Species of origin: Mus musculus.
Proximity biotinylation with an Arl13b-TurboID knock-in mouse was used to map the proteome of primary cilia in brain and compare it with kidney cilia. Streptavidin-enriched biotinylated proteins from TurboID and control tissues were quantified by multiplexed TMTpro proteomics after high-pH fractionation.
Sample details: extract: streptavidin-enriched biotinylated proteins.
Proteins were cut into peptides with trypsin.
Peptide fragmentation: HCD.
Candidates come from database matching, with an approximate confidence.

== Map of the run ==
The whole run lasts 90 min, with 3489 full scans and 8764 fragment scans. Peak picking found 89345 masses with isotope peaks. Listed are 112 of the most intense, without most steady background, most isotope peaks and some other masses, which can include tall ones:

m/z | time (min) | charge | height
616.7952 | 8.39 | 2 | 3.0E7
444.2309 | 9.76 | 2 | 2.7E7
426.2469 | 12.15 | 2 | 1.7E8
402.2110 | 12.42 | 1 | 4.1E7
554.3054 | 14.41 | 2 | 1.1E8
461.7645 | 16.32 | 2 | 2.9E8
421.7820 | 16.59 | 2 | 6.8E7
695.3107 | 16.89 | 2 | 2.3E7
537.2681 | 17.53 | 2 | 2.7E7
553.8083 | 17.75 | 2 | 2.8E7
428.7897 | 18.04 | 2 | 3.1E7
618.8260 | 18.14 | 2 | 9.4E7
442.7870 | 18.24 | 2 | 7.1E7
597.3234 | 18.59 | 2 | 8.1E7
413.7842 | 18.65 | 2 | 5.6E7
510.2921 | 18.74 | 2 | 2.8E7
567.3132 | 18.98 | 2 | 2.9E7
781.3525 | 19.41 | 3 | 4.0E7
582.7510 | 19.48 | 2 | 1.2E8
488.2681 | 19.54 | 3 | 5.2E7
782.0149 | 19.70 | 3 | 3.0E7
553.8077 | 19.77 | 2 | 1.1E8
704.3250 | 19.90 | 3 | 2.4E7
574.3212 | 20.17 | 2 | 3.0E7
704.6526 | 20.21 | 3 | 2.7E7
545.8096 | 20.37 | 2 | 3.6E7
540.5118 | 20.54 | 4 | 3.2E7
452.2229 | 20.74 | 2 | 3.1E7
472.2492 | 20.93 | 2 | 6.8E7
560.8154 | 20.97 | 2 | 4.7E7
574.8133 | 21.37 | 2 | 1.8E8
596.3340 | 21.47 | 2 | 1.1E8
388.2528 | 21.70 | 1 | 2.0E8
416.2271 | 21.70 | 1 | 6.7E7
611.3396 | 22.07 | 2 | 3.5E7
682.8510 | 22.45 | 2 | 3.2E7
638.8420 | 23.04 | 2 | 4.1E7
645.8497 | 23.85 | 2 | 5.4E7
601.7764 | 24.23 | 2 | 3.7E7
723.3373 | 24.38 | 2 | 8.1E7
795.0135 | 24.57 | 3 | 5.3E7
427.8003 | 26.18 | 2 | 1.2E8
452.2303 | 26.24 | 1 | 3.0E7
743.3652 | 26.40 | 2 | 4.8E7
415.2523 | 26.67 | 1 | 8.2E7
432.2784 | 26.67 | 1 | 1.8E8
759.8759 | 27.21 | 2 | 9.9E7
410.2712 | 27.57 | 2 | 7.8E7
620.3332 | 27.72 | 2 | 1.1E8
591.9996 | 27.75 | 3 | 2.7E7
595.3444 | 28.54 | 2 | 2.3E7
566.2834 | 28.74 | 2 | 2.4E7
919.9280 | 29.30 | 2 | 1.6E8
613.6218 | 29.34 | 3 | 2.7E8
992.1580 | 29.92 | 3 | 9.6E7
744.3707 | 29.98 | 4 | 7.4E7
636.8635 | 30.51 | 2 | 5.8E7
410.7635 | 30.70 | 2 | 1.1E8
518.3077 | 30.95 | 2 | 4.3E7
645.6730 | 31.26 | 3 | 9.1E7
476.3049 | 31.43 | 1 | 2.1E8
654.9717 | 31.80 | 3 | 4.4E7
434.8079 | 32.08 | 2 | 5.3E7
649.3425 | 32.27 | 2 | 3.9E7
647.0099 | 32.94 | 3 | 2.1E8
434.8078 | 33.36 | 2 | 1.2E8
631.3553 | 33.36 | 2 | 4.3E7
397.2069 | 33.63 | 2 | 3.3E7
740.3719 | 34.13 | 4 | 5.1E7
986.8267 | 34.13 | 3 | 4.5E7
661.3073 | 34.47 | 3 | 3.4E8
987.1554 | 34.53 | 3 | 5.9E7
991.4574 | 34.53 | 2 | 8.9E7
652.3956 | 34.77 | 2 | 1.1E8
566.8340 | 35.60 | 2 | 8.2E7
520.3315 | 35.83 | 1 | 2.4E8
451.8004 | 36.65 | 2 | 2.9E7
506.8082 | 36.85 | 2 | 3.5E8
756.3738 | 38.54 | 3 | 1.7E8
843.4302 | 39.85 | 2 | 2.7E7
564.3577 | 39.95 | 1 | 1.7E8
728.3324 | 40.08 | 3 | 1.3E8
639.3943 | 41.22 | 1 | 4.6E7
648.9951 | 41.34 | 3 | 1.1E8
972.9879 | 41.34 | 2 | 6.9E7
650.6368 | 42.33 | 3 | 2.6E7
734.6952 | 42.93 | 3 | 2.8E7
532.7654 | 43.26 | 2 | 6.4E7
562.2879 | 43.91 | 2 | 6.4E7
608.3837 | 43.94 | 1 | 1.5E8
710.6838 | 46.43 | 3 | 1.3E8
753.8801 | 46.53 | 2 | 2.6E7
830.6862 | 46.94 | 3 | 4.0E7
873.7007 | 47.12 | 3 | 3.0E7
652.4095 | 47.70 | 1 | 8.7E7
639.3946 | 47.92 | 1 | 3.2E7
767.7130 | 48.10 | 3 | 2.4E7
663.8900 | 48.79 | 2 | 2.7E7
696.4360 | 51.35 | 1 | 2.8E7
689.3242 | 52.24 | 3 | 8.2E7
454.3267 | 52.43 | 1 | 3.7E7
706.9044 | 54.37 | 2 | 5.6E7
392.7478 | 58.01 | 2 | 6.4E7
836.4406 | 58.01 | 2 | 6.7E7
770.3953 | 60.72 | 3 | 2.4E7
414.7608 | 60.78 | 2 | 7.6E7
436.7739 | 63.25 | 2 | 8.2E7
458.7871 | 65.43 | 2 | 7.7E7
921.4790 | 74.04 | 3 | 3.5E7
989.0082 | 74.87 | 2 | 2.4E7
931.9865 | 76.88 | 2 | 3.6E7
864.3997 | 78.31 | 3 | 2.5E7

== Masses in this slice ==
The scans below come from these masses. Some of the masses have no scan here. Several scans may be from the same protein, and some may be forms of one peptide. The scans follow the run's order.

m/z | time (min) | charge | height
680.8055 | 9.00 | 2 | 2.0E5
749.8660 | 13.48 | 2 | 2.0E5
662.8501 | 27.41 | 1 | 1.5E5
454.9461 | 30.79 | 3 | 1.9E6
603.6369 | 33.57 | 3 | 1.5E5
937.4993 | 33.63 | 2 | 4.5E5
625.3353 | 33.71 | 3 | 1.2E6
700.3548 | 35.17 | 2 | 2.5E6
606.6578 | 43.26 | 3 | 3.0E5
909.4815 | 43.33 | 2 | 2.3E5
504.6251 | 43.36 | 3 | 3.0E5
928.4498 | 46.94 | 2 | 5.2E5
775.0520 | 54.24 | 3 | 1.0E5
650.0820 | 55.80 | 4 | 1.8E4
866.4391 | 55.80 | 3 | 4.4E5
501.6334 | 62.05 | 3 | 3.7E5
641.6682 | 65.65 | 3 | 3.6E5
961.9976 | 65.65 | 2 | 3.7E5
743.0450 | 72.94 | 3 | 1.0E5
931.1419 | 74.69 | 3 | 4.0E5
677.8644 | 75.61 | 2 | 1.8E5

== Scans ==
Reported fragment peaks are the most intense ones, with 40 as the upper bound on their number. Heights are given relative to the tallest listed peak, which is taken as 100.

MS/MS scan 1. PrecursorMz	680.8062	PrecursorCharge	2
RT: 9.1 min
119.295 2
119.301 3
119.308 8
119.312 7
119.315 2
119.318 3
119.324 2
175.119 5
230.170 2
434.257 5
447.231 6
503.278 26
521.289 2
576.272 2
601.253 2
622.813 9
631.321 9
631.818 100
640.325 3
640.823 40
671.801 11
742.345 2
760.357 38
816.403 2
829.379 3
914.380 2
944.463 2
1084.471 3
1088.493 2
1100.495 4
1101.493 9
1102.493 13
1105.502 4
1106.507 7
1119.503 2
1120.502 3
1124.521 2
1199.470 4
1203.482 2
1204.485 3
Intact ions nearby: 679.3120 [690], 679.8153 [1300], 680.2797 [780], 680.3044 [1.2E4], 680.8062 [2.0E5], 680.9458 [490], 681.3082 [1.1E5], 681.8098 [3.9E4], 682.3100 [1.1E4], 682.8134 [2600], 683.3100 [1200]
Rank 1: [TMTpro]-ES[Phospho]PSEQGSR (99%)
Protein: Calmin (Clmn, Q8C5W0)
Explained peaks:
| m/z | ion |
|---|---|
| 175.119 | y1 |
| 434.257 | b1 |
| 447.231 | y4 |
| 503.278 | b2-98 |
| 576.272 | y5 |
| 601.253 | b2 |
| 631.818 | p-98^2 |
| 671.801 | p-18^2 |
| 742.345 | y7-18 |
| 760.357 | y7 |
| 816.403 | b5-98 |
| 829.379 | y8-98 |
| 914.380 | b5 |
| 944.463 | b6-98 |

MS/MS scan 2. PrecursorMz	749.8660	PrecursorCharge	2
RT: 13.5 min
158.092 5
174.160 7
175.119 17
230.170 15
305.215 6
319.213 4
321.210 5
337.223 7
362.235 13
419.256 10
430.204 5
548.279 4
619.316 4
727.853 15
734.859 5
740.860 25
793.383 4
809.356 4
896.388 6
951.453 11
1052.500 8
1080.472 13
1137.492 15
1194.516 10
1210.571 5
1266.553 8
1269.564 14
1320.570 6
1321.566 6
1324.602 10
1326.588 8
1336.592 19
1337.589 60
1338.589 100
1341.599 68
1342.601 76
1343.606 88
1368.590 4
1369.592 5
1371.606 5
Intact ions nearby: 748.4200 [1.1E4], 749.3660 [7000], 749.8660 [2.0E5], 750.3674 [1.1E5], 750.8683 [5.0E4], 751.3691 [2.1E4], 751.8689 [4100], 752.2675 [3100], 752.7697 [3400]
Rank 1: [TMTpro]-GPSSC[Carbamidomethyl]SATGTNR (99%)
Protein: Protease 1 (P15636, Achromobacter lyticus), a common contaminant
Explained peaks:
| m/z | ion |
|---|---|
| 158.092 | y1-17 |
| 175.119 | y1 |
| 305.215 | tag ion |
| 362.235 | b1 |
| 430.204 | y4-17 |
| 548.279 | y5 |
| 619.316 | y6 |
| 740.860 | p-18^2 |
| 793.383 | b5 |
| 951.453 | b7 |
| 1052.500 | b8 |
| 1137.492 | y11 |
| 1210.571 | b10 |
| 1324.602 | b11 |

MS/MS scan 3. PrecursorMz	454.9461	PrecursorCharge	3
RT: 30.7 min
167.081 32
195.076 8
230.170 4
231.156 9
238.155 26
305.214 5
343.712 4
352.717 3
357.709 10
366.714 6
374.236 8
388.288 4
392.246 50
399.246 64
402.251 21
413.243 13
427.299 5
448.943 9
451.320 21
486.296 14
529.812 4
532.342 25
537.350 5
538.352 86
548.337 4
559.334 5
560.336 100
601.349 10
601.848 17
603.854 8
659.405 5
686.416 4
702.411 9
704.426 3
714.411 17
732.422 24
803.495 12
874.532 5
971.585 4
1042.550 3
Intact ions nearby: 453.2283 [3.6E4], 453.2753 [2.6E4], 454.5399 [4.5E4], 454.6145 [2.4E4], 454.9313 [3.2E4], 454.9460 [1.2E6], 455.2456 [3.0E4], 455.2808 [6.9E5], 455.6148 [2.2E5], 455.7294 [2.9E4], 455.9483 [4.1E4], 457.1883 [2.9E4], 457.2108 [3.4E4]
Rank 1: [TMTpro]-SPAVS[Dehydrated]PSK[TMTpro] (85%)
Protein: Beta-adducin (Add2, Q9QYB8)
Explained peaks:
| m/z | ion |
|---|---|
| 167.081 | internal-S[Dehydrated]P |
| 305.214 | tag ion |
| 343.712 | y4-18^2 |
| 352.717 | y4^2 |
| 392.246 | b1 |
| 402.251 | y5^2 |
| 448.943 | p-18^3 |
| 451.320 | y1 |
| 486.296 | y7^2 |
| 532.342 | a3 |
| 538.352 | y2 |
| 560.336 | b3 |
| 659.405 | b4 |
| 686.416 | y4-18 |
| 704.426 | y4 |
| 803.495 | y5 |
| 874.532 | y6 |
| 971.585 | y7 |

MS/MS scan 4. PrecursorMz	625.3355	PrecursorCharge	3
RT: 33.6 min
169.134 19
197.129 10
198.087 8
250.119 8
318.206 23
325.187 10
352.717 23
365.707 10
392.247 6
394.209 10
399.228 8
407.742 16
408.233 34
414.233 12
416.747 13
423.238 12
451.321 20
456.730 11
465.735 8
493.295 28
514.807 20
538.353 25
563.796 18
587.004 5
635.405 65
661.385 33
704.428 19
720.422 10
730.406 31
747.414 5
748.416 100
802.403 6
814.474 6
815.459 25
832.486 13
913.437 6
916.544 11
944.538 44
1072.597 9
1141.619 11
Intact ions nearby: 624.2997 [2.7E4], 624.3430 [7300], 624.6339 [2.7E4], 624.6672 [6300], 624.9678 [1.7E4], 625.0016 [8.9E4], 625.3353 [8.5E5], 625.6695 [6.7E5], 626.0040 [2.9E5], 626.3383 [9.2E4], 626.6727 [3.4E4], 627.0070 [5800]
Rank 1: [TMTpro]-STPASPVQS[Phospho]PSK[TMTpro] (99%)
Protein: Beta-adducin (Add2, Q9QYB8)
Explained peaks:
| m/z | ion |
|---|---|
| 169.134 | internal-PV-28 |
| 197.129 | internal-PV |
| 318.206 | y3^2 |
| 325.187 | internal-PVQ |
| 352.717 | y4-98^2 |
| 392.247 | b1 |
| 416.747 | y5-98^2 |
| 451.321 | y1 |
| 456.730 | y5-18^2 |
| 465.735 | y5^2 |
| 493.295 | b2 |
| 514.807 | y7-98^2 |
| 538.353 | y2 |
| 563.796 | y7^2 |
| 635.405 | y3 |
| 661.385 | b4 |
| 704.428 | y4-98 |
| 720.422 | a5 |
| 730.406 | b5-18 |
| 748.416 | b5 |
| 802.403 | y4 |
| 832.486 | y5-98 |
| 913.437 | y5-17 |
| 916.544 | a7 |
| 944.538 | b7 |
| 1072.597 | b8 |
| 1141.619 | b9-98 |

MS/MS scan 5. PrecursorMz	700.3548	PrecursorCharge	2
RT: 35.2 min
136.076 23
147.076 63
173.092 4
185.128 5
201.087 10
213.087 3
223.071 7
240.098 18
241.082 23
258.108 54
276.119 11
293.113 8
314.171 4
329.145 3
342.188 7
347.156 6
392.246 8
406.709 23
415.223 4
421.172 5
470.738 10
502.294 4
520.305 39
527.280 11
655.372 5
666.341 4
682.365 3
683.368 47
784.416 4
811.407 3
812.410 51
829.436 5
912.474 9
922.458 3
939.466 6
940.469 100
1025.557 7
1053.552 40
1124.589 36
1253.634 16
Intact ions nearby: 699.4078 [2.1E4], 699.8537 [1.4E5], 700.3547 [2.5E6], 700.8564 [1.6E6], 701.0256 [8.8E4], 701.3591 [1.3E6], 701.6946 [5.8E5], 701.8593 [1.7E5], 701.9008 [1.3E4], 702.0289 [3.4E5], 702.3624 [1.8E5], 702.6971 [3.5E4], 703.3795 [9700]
Rank 1: [TMTpro]-SQYEQLAEQ (99%)
Protein: Keratin, type I cytoskeletal 10 (KRT10, P13645, Homo sapiens) (or a close relative), a common contaminant
Explained peaks:
| m/z | ion |
|---|---|
| 136.076 | imm. Y |
| 147.076 | y1 |
| 173.092 | internal-AE-28 |
| 185.128 | internal-LA |
| 201.087 | internal-AE |
| 258.108 | y2-18 |
| 276.119 | y2 |
| 293.113 | internal-YE |
| 314.171 | internal-LAE |
| 329.145 | y3-18 |
| 347.156 | y3 |
| 392.246 | b1 |
| 421.172 | internal-QYE |
| 502.294 | b2-18 |
| 520.305 | b2 |
| 655.372 | a3 |
| 666.341 | b3-17 |
| 683.368 | b3 |
| 784.416 | a4 |
| 812.410 | b4 |
| 912.474 | a5 |
| 922.458 | b5-18 |
| 940.469 | b5 |
| 1025.557 | a6 |
| 1053.552 | b6 |
| 1124.589 | b7 |
| 1253.634 | b8 |

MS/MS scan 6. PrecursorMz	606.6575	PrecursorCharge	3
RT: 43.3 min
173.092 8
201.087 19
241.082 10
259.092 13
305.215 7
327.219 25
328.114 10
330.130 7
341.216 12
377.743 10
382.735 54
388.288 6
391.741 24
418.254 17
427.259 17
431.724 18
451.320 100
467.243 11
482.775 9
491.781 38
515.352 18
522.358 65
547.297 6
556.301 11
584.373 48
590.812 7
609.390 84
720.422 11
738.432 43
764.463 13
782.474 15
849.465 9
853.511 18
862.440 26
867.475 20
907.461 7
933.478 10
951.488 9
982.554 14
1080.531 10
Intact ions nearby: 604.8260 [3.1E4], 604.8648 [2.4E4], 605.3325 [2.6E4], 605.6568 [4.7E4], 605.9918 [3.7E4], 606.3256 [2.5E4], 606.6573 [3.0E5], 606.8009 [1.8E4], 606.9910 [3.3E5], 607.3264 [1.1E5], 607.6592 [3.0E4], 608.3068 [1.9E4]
Rank 1: [TMTpro]-PLS[Phospho]PTAEESAK[TMTpro] (99%)
Protein: Protein bassoon (Bsn, O88737)
Explained peaks:
| m/z | ion |
|---|---|
| 173.092 | internal-TA |
| 201.087 | internal-AE |
| 241.082 | internal-EE-18 |
| 259.092 | internal-EE |
| 305.215 | tag ion |
| 330.130 | internal-AEE |
| 451.320 | y1 |
| 515.352 | b2 |
| 522.358 | y2 |
| 584.373 | b3-98 |
| 609.390 | y3 |
| 720.422 | y4-18 |
| 738.432 | y4 |
| 782.474 | b5-98 |
| 849.465 | y5-18 |
| 853.511 | b6-98 |
| 862.440 | b5-18 |
| 867.475 | y5 |
| 933.478 | b6-18 |
| 951.488 | b6 |
| 982.554 | b7-98 |
| 1080.531 | b7 |

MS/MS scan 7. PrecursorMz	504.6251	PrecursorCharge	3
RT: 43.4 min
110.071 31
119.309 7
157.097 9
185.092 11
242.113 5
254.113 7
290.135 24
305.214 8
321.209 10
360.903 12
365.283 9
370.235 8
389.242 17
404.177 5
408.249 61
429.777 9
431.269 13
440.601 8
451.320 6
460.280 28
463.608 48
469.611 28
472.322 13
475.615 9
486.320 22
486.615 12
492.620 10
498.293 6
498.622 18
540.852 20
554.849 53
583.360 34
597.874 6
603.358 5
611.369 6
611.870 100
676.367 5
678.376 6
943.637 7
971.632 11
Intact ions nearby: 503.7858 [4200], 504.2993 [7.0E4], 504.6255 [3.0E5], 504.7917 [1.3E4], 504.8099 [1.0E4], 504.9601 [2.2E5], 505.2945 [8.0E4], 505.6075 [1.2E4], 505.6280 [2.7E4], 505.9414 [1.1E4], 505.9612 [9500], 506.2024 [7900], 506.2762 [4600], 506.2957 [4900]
Rank 1: [TMTpro]-RVLGQLHGGPSS (70%)
Protein: Protease 1 (P15636, Achromobacter lyticus), a common contaminant, if the peptide is right
Explained peaks:
| m/z | ion |
|---|---|
| 110.071 | imm. H |
| 157.097 | internal-PS-28 |
| 185.092 | internal-PS |
| 242.113 | internal-GPS |
| 290.135 | y3 |
| 305.214 | tag ion |
| 404.177 | y5 |
| 429.777 | b5^2 |
| 486.320 | b6^2 |
| 498.622 | p-18^3 |
| 554.849 | b7^2 |
| 583.360 | b8^2 |
| 603.358 | b9-17^2 |
| 611.870 | b9^2 |
| 943.637 | a6 |
| 971.632 | b6 |

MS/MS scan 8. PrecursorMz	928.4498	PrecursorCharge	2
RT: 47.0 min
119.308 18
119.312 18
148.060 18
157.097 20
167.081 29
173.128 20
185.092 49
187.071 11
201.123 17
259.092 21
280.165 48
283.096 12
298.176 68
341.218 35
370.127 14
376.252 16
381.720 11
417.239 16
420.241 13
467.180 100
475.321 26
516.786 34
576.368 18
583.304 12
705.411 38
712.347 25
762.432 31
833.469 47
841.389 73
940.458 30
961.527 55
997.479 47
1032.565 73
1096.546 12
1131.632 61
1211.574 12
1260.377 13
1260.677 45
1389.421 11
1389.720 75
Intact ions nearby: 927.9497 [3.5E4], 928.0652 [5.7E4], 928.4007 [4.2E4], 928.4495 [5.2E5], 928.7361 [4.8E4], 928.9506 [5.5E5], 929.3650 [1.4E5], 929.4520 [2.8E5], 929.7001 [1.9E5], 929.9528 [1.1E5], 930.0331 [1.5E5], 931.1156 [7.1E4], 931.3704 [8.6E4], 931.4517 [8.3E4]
Rank 1: [TMTpro]-AVTEGAQAVEEPSIC[Trioxidation] (75%)
Protein: NADH-ubiquinone oxidoreductase 75 kDa subunit, mitochondrial (Ndufs1, Q91VD9), if the peptide is right
Explained peaks:
| m/z | ion |
|---|---|
| 157.097 | internal-PS-28 |
| 167.081 | internal-PS-18 |
| 173.128 | internal-VT-28 |
| 185.092 | internal-PS |
| 187.071 | internal-EG |
| 201.123 | internal-VT |
| 259.092 | internal-EE |
| 280.165 | internal-PSI-18 |
| 283.096 | y2 |
| 298.176 | internal-PSI |
| 370.127 | y3 |
| 376.252 | b1 |
| 467.180 | y4 |
| 475.321 | b2 |
| 576.368 | b3 |
| 705.411 | b4 |
| 762.432 | b5 |
| 833.469 | b6 |
| 961.527 | b7 |
| 1032.565 | b8 |
| 1131.632 | b9 |
| 1260.677 | b10 |
| 1389.720 | b11 |

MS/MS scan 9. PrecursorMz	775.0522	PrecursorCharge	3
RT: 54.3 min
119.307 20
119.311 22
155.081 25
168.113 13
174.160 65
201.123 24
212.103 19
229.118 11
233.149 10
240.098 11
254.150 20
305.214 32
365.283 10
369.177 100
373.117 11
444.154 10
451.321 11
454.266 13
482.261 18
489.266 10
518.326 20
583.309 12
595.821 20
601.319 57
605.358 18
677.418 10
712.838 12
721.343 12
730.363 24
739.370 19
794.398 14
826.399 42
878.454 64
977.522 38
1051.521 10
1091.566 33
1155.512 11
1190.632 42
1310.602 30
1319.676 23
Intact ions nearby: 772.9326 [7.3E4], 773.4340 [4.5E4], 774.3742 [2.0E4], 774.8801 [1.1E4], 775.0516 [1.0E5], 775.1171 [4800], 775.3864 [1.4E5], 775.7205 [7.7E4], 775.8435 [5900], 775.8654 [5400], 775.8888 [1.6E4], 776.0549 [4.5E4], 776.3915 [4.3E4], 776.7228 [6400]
Rank 1: [TMTpro]-NVSTGDVNVEM[Oxidation]NAAPGVDLT (90%)
Protein: Keratin, type I cytoskeletal 10 (KRT10, P13645, Homo sapiens) (or a close relative), a common contaminant
Explained peaks:
| m/z | ion |
|---|---|
| 233.149 | y2 |
| 254.150 | internal-PGV |
| 305.214 | tag ion |
| 369.177 | internal-PGVD |
| 482.261 | internal-PGVDL |
| 518.326 | b2 |
| 583.309 | y6-18 |
| 601.319 | y6 |
| 605.358 | b3 |
| 878.454 | b6 |
| 977.522 | b7 |
| 1091.566 | b8 |
| 1190.632 | b9 |
| 1319.676 | b10 |

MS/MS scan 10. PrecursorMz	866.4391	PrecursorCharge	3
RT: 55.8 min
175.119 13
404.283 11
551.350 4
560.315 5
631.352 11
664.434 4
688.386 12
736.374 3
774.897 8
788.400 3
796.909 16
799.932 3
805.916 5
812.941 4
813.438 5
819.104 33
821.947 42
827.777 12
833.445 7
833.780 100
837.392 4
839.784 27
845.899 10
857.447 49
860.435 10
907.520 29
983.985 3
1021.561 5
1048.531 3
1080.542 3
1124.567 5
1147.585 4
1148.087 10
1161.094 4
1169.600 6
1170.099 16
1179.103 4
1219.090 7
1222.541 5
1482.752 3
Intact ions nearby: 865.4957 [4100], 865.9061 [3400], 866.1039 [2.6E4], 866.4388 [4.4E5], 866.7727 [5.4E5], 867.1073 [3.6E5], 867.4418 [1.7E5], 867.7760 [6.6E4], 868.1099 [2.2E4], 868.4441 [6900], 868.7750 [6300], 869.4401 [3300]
Rank 1: [TMTpro]-VFLQDNPTRPTS[Phospho]PEAGNTLR (98%)
Protein: Anaphase-promoting complex subunit 2 (Anapc2, Q8BZQ7)
Explained peaks:
| m/z | ion |
|---|---|
| 175.119 | y1 |
| 404.283 | b1 |
| 551.350 | b2 |
| 560.315 | y5 |
| 631.352 | y6 |
| 664.434 | b3 |
| 688.386 | b9^2 |
| 796.909 | y15-98^2 |
| 821.947 | b12-98^2 |
| 833.780 | p-98^3 |
| 837.392 | y15-17^2 |
| 845.899 | y15^2 |
| 857.447 | y8 |
| 860.435 | p-18^3 |
| 907.520 | b5 |
| 983.985 | b14^2 |
| 1021.561 | b6 |
| 1048.531 | y19-98^2 |
| 1124.567 | y11-98 |
| 1222.541 | y11 |

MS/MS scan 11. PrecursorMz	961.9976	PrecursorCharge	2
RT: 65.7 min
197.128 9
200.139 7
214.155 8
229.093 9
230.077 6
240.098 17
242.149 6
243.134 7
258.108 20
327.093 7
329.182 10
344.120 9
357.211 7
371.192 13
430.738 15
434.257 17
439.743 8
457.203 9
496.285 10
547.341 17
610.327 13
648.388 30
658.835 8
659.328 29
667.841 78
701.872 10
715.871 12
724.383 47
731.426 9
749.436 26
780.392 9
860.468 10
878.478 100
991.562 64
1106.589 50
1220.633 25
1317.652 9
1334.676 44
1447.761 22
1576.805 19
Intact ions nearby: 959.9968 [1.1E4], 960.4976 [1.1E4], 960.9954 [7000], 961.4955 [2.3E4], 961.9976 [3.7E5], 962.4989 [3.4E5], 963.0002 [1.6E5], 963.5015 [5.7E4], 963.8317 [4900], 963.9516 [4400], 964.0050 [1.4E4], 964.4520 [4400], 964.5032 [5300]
Rank 1: [TMTpro]-ELTTEIDNNIEQIS (99%)
Protein: Keratin, type I cytoskeletal 10 (KRT10, P13645, Homo sapiens) (or a close relative), a common contaminant
Explained peaks:
| m/z | ion |
|---|---|
| 214.155 | internal-QI-28 |
| 229.093 | internal-NN |
| 230.077 | internal-DN |
| 240.098 | internal-EQ-18 |
| 242.149 | internal-QI |
| 243.134 | internal-EI |
| 258.108 | internal-EQ |
| 329.182 | y3-18 |
| 344.120 | internal-DNN |
| 371.192 | internal-IEQ |
| 434.257 | b1 |
| 457.203 | internal-IDNN |
| 547.341 | b2 |
| 648.388 | b3 |
| 731.426 | b4-18 |
| 749.436 | b4 |
| 860.468 | b5-18 |
| 878.478 | b5 |
| 991.562 | b6 |
| 1106.589 | b7 |
| 1220.633 | b8 |
| 1317.652 | b9-17 |
| 1334.676 | b9 |
| 1447.761 | b10 |
| 1576.805 | b11 |

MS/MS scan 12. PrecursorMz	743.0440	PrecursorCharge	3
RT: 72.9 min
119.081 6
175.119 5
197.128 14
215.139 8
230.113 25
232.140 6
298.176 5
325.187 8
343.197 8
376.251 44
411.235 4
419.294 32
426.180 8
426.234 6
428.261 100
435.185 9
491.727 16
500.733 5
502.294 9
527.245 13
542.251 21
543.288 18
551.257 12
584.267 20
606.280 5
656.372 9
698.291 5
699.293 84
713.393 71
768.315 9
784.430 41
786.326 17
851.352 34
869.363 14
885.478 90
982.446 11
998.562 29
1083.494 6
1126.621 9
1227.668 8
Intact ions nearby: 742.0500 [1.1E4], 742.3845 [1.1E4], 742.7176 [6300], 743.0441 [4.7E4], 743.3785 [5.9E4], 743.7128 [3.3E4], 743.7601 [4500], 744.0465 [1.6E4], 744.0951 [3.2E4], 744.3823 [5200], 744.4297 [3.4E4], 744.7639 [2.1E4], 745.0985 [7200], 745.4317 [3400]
Rank 1: [TMTpro]-AC[Trioxidation]GDSTLTQITAGLDPVGR (90%)
Protein: Guanine nucleotide-binding protein G(I)/G(S)/G(T) subunit beta-2 (Gnb2, P62880)
Explained peaks:
| m/z | ion |
|---|---|
| 175.119 | y1 |
| 197.128 | internal-PV |
| 215.139 | internal-TL |
| 230.113 | internal-TQ |
| 232.140 | y2 |
| 325.187 | internal-LTQ-18 |
| 343.197 | internal-LTQ |
| 376.251 | b1 |
| 411.235 | y4-17 |
| 428.261 | y4 |
| 527.245 | b2 |
| 543.288 | y5 |
| 584.267 | b3 |
| 656.372 | y6 |
| 699.293 | b4 |
| 713.393 | y7 |
| 768.315 | b5-18 |
| 784.430 | y8 |
| 786.326 | b5 |
| 869.363 | b6-18 |
| 885.478 | y9 |
| 982.446 | b7-18 |
| 998.562 | y10 |
| 1083.494 | b8-18 |
| 1126.621 | y11 |
| 1227.668 | y12 |

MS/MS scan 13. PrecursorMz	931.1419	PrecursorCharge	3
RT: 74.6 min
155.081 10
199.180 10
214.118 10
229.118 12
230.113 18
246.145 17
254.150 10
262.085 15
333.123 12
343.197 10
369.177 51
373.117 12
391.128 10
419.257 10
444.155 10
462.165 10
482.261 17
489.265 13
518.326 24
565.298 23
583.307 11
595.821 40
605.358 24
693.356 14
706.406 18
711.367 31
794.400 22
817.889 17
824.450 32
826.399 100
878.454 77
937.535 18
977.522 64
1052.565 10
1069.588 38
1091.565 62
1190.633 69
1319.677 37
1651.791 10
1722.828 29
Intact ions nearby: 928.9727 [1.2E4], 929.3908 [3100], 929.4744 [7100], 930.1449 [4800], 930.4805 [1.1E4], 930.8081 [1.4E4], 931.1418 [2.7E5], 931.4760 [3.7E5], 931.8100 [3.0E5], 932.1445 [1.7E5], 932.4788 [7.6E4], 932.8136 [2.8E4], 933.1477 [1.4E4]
Against scan 9, this peptide measures about 468.27 Da heavier. The peaks in common include that scan's b2, b3, b6, b7, b8, b9 and b10. Shifted by that mass: that scan's y6 to 1069.588 (y10 here).
Rank 1: [TMTpro]-NVSTGDVNVEM[Oxidation]NAAPGVDLTQLLN (99%)
Protein: Keratin, type I cytoskeletal 10 (KRT10, P13645, Homo sapiens) (or a close relative), a common contaminant
Explained peaks:
| m/z | ion |
|---|---|
| 155.081 | internal-PG |
| 214.118 | internal-VN |
| 229.118 | y2-17 |
| 230.113 | internal-TQ |
| 246.145 | y2 |
| 254.150 | internal-PGV |
| 262.085 | internal-M[Oxidation]N |
| 333.123 | internal-M[Oxidation]NA |
| 343.197 | internal-LTQ |
| 369.177 | internal-PGVD |
| 373.117 | internal-EM[Oxidation]N-18 |
| 391.128 | internal-EM[Oxidation]N |
| 419.257 | b1 |
| 462.165 | internal-EM[Oxidation]NA |
| 482.261 | internal-PGVDL |
| 518.326 | b2 |
| 583.307 | internal-PGVDLT |
| 605.358 | b3 |
| 706.406 | b4 |
| 878.454 | b6 |
| 977.522 | b7 |
| 1052.565 | y10-17 |
| 1069.588 | y10 |
| 1091.565 | b8 |
| 1190.633 | b9 |
| 1319.677 | b10 |
| 1651.791 | b13 |
| 1722.828 | b14 |

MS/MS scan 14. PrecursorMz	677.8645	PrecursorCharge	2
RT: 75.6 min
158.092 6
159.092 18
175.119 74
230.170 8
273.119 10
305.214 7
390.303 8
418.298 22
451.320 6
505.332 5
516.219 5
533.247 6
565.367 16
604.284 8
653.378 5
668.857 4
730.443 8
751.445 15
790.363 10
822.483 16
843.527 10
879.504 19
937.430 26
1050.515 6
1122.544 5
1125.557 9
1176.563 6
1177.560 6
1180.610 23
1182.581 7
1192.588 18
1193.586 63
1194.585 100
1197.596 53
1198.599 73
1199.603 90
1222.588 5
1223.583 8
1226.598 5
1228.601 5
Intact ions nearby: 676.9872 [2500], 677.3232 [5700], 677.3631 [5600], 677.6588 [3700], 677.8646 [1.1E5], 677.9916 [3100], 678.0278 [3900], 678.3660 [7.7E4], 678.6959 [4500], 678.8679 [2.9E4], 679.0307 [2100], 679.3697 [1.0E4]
Rank 1: [TMTpro]-LFWAGWDR (99%)
Protein: Protease 1 (P15636, Achromobacter lyticus), a common contaminant
Explained peaks:
| m/z | ion |
|---|---|
| 158.092 | y1-17 |
| 159.092 | imm. W |
| 175.119 | y1 |
| 273.119 | y2-17 |
| 305.214 | tag ion |
| 390.303 | a1 |
| 418.298 | b1 |
| 516.219 | y4-17 |
| 533.247 | y4 |
| 565.367 | b2 |
| 604.284 | y5 |
| 668.857 | p-18^2 |
| 751.445 | b3 |
| 790.363 | y6 |
| 822.483 | b4 |
| 879.504 | b5 |
| 937.430 | y7 |
| 1180.610 | b7 |

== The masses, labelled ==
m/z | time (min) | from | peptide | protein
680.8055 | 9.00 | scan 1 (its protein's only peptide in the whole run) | [TMTpro]-ES[Phospho]PSEQGSR | Clmn (rests on one peptide)
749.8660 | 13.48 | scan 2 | [TMTpro]-GPSSC[Carbamidomethyl]SATGTNR | Protease 1 (P15636) of Achromobacter lyticus, a contaminant
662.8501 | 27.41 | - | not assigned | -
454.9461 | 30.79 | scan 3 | [TMTpro]-SPAVS[Dehydrated]PSK[TMTpro] | Add2
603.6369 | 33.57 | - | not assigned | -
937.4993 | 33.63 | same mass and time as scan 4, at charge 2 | [TMTpro]-STPASPVQS[Phospho]PSK[TMTpro] | Add2
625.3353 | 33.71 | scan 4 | [TMTpro]-STPASPVQS[Phospho]PSK[TMTpro] | Add2
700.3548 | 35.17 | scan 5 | [TMTpro]-SQYEQLAEQ | KRT10 of Homo sapiens (or a close relative), a contaminant
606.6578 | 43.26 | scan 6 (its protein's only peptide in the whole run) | [TMTpro]-PLS[Phospho]PTAEESAK[TMTpro] | Bsn (rests on one peptide)
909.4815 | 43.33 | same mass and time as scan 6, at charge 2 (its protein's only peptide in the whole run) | [TMTpro]-PLS[Phospho]PTAEESAK[TMTpro] | Bsn (rests on one peptide)
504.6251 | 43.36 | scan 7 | [TMTpro]-RVLGQLHGGPSS (uncertain) | Protease 1 (P15636) of Achromobacter lyticus, a contaminant, if the peptide is right
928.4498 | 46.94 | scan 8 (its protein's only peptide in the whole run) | [TMTpro]-AVTEGAQAVEEPSIC[Trioxidation] (uncertain) | Ndufs1, if the peptide is right (rests on one peptide)
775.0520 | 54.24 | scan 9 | [TMTpro]-NVSTGDVNVEM[Oxidation]NAAPGVDLT | KRT10 of Homo sapiens (or a close relative), a contaminant
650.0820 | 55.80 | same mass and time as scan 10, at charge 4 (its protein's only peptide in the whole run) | [TMTpro]-VFLQDNPTRPTS[Phospho]PEAGNTLR | Anapc2 (rests on one peptide)
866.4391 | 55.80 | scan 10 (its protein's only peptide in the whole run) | [TMTpro]-VFLQDNPTRPTS[Phospho]PEAGNTLR | Anapc2 (rests on one peptide)
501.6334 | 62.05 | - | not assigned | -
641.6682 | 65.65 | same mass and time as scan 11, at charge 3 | [TMTpro]-ELTTEIDNNIEQIS | KRT10 of Homo sapiens (or a close relative), a contaminant
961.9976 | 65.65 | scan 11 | [TMTpro]-ELTTEIDNNIEQIS | KRT10 of Homo sapiens (or a close relative), a contaminant
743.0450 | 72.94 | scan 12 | [TMTpro]-AC[Trioxidation]GDSTLTQITAGLDPVGR | Gnb2
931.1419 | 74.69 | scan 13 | [TMTpro]-NVSTGDVNVEM[Oxidation]NAAPGVDLTQLLN | KRT10 of Homo sapiens (or a close relative), a contaminant
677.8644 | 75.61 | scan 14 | [TMTpro]-LFWAGWDR | Protease 1 (P15636) of Achromobacter lyticus, a contaminant

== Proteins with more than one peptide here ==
- Scans 2 and 14: 2 peptides of Protease 1 (P15636, Achromobacter lyticus), a common contaminant. These scans cover residues 334-341 and 417-428 of its 653 residues. Scan 7 may belong here too.
- Scans 3 and 4: 2 peptides of Beta-adducin (Add2, Q9QYB8). These scans cover residues 598-609 and 614-621 of its 725 residues.
- Scans 5, 9, 11 and 13: 4 peptides of Keratin, type I cytoskeletal 10 (KRT10, P13645, Homo sapiens), a common contaminant. These scans cover residues 296-319, 323-331 and 346-359 of its 584 residues.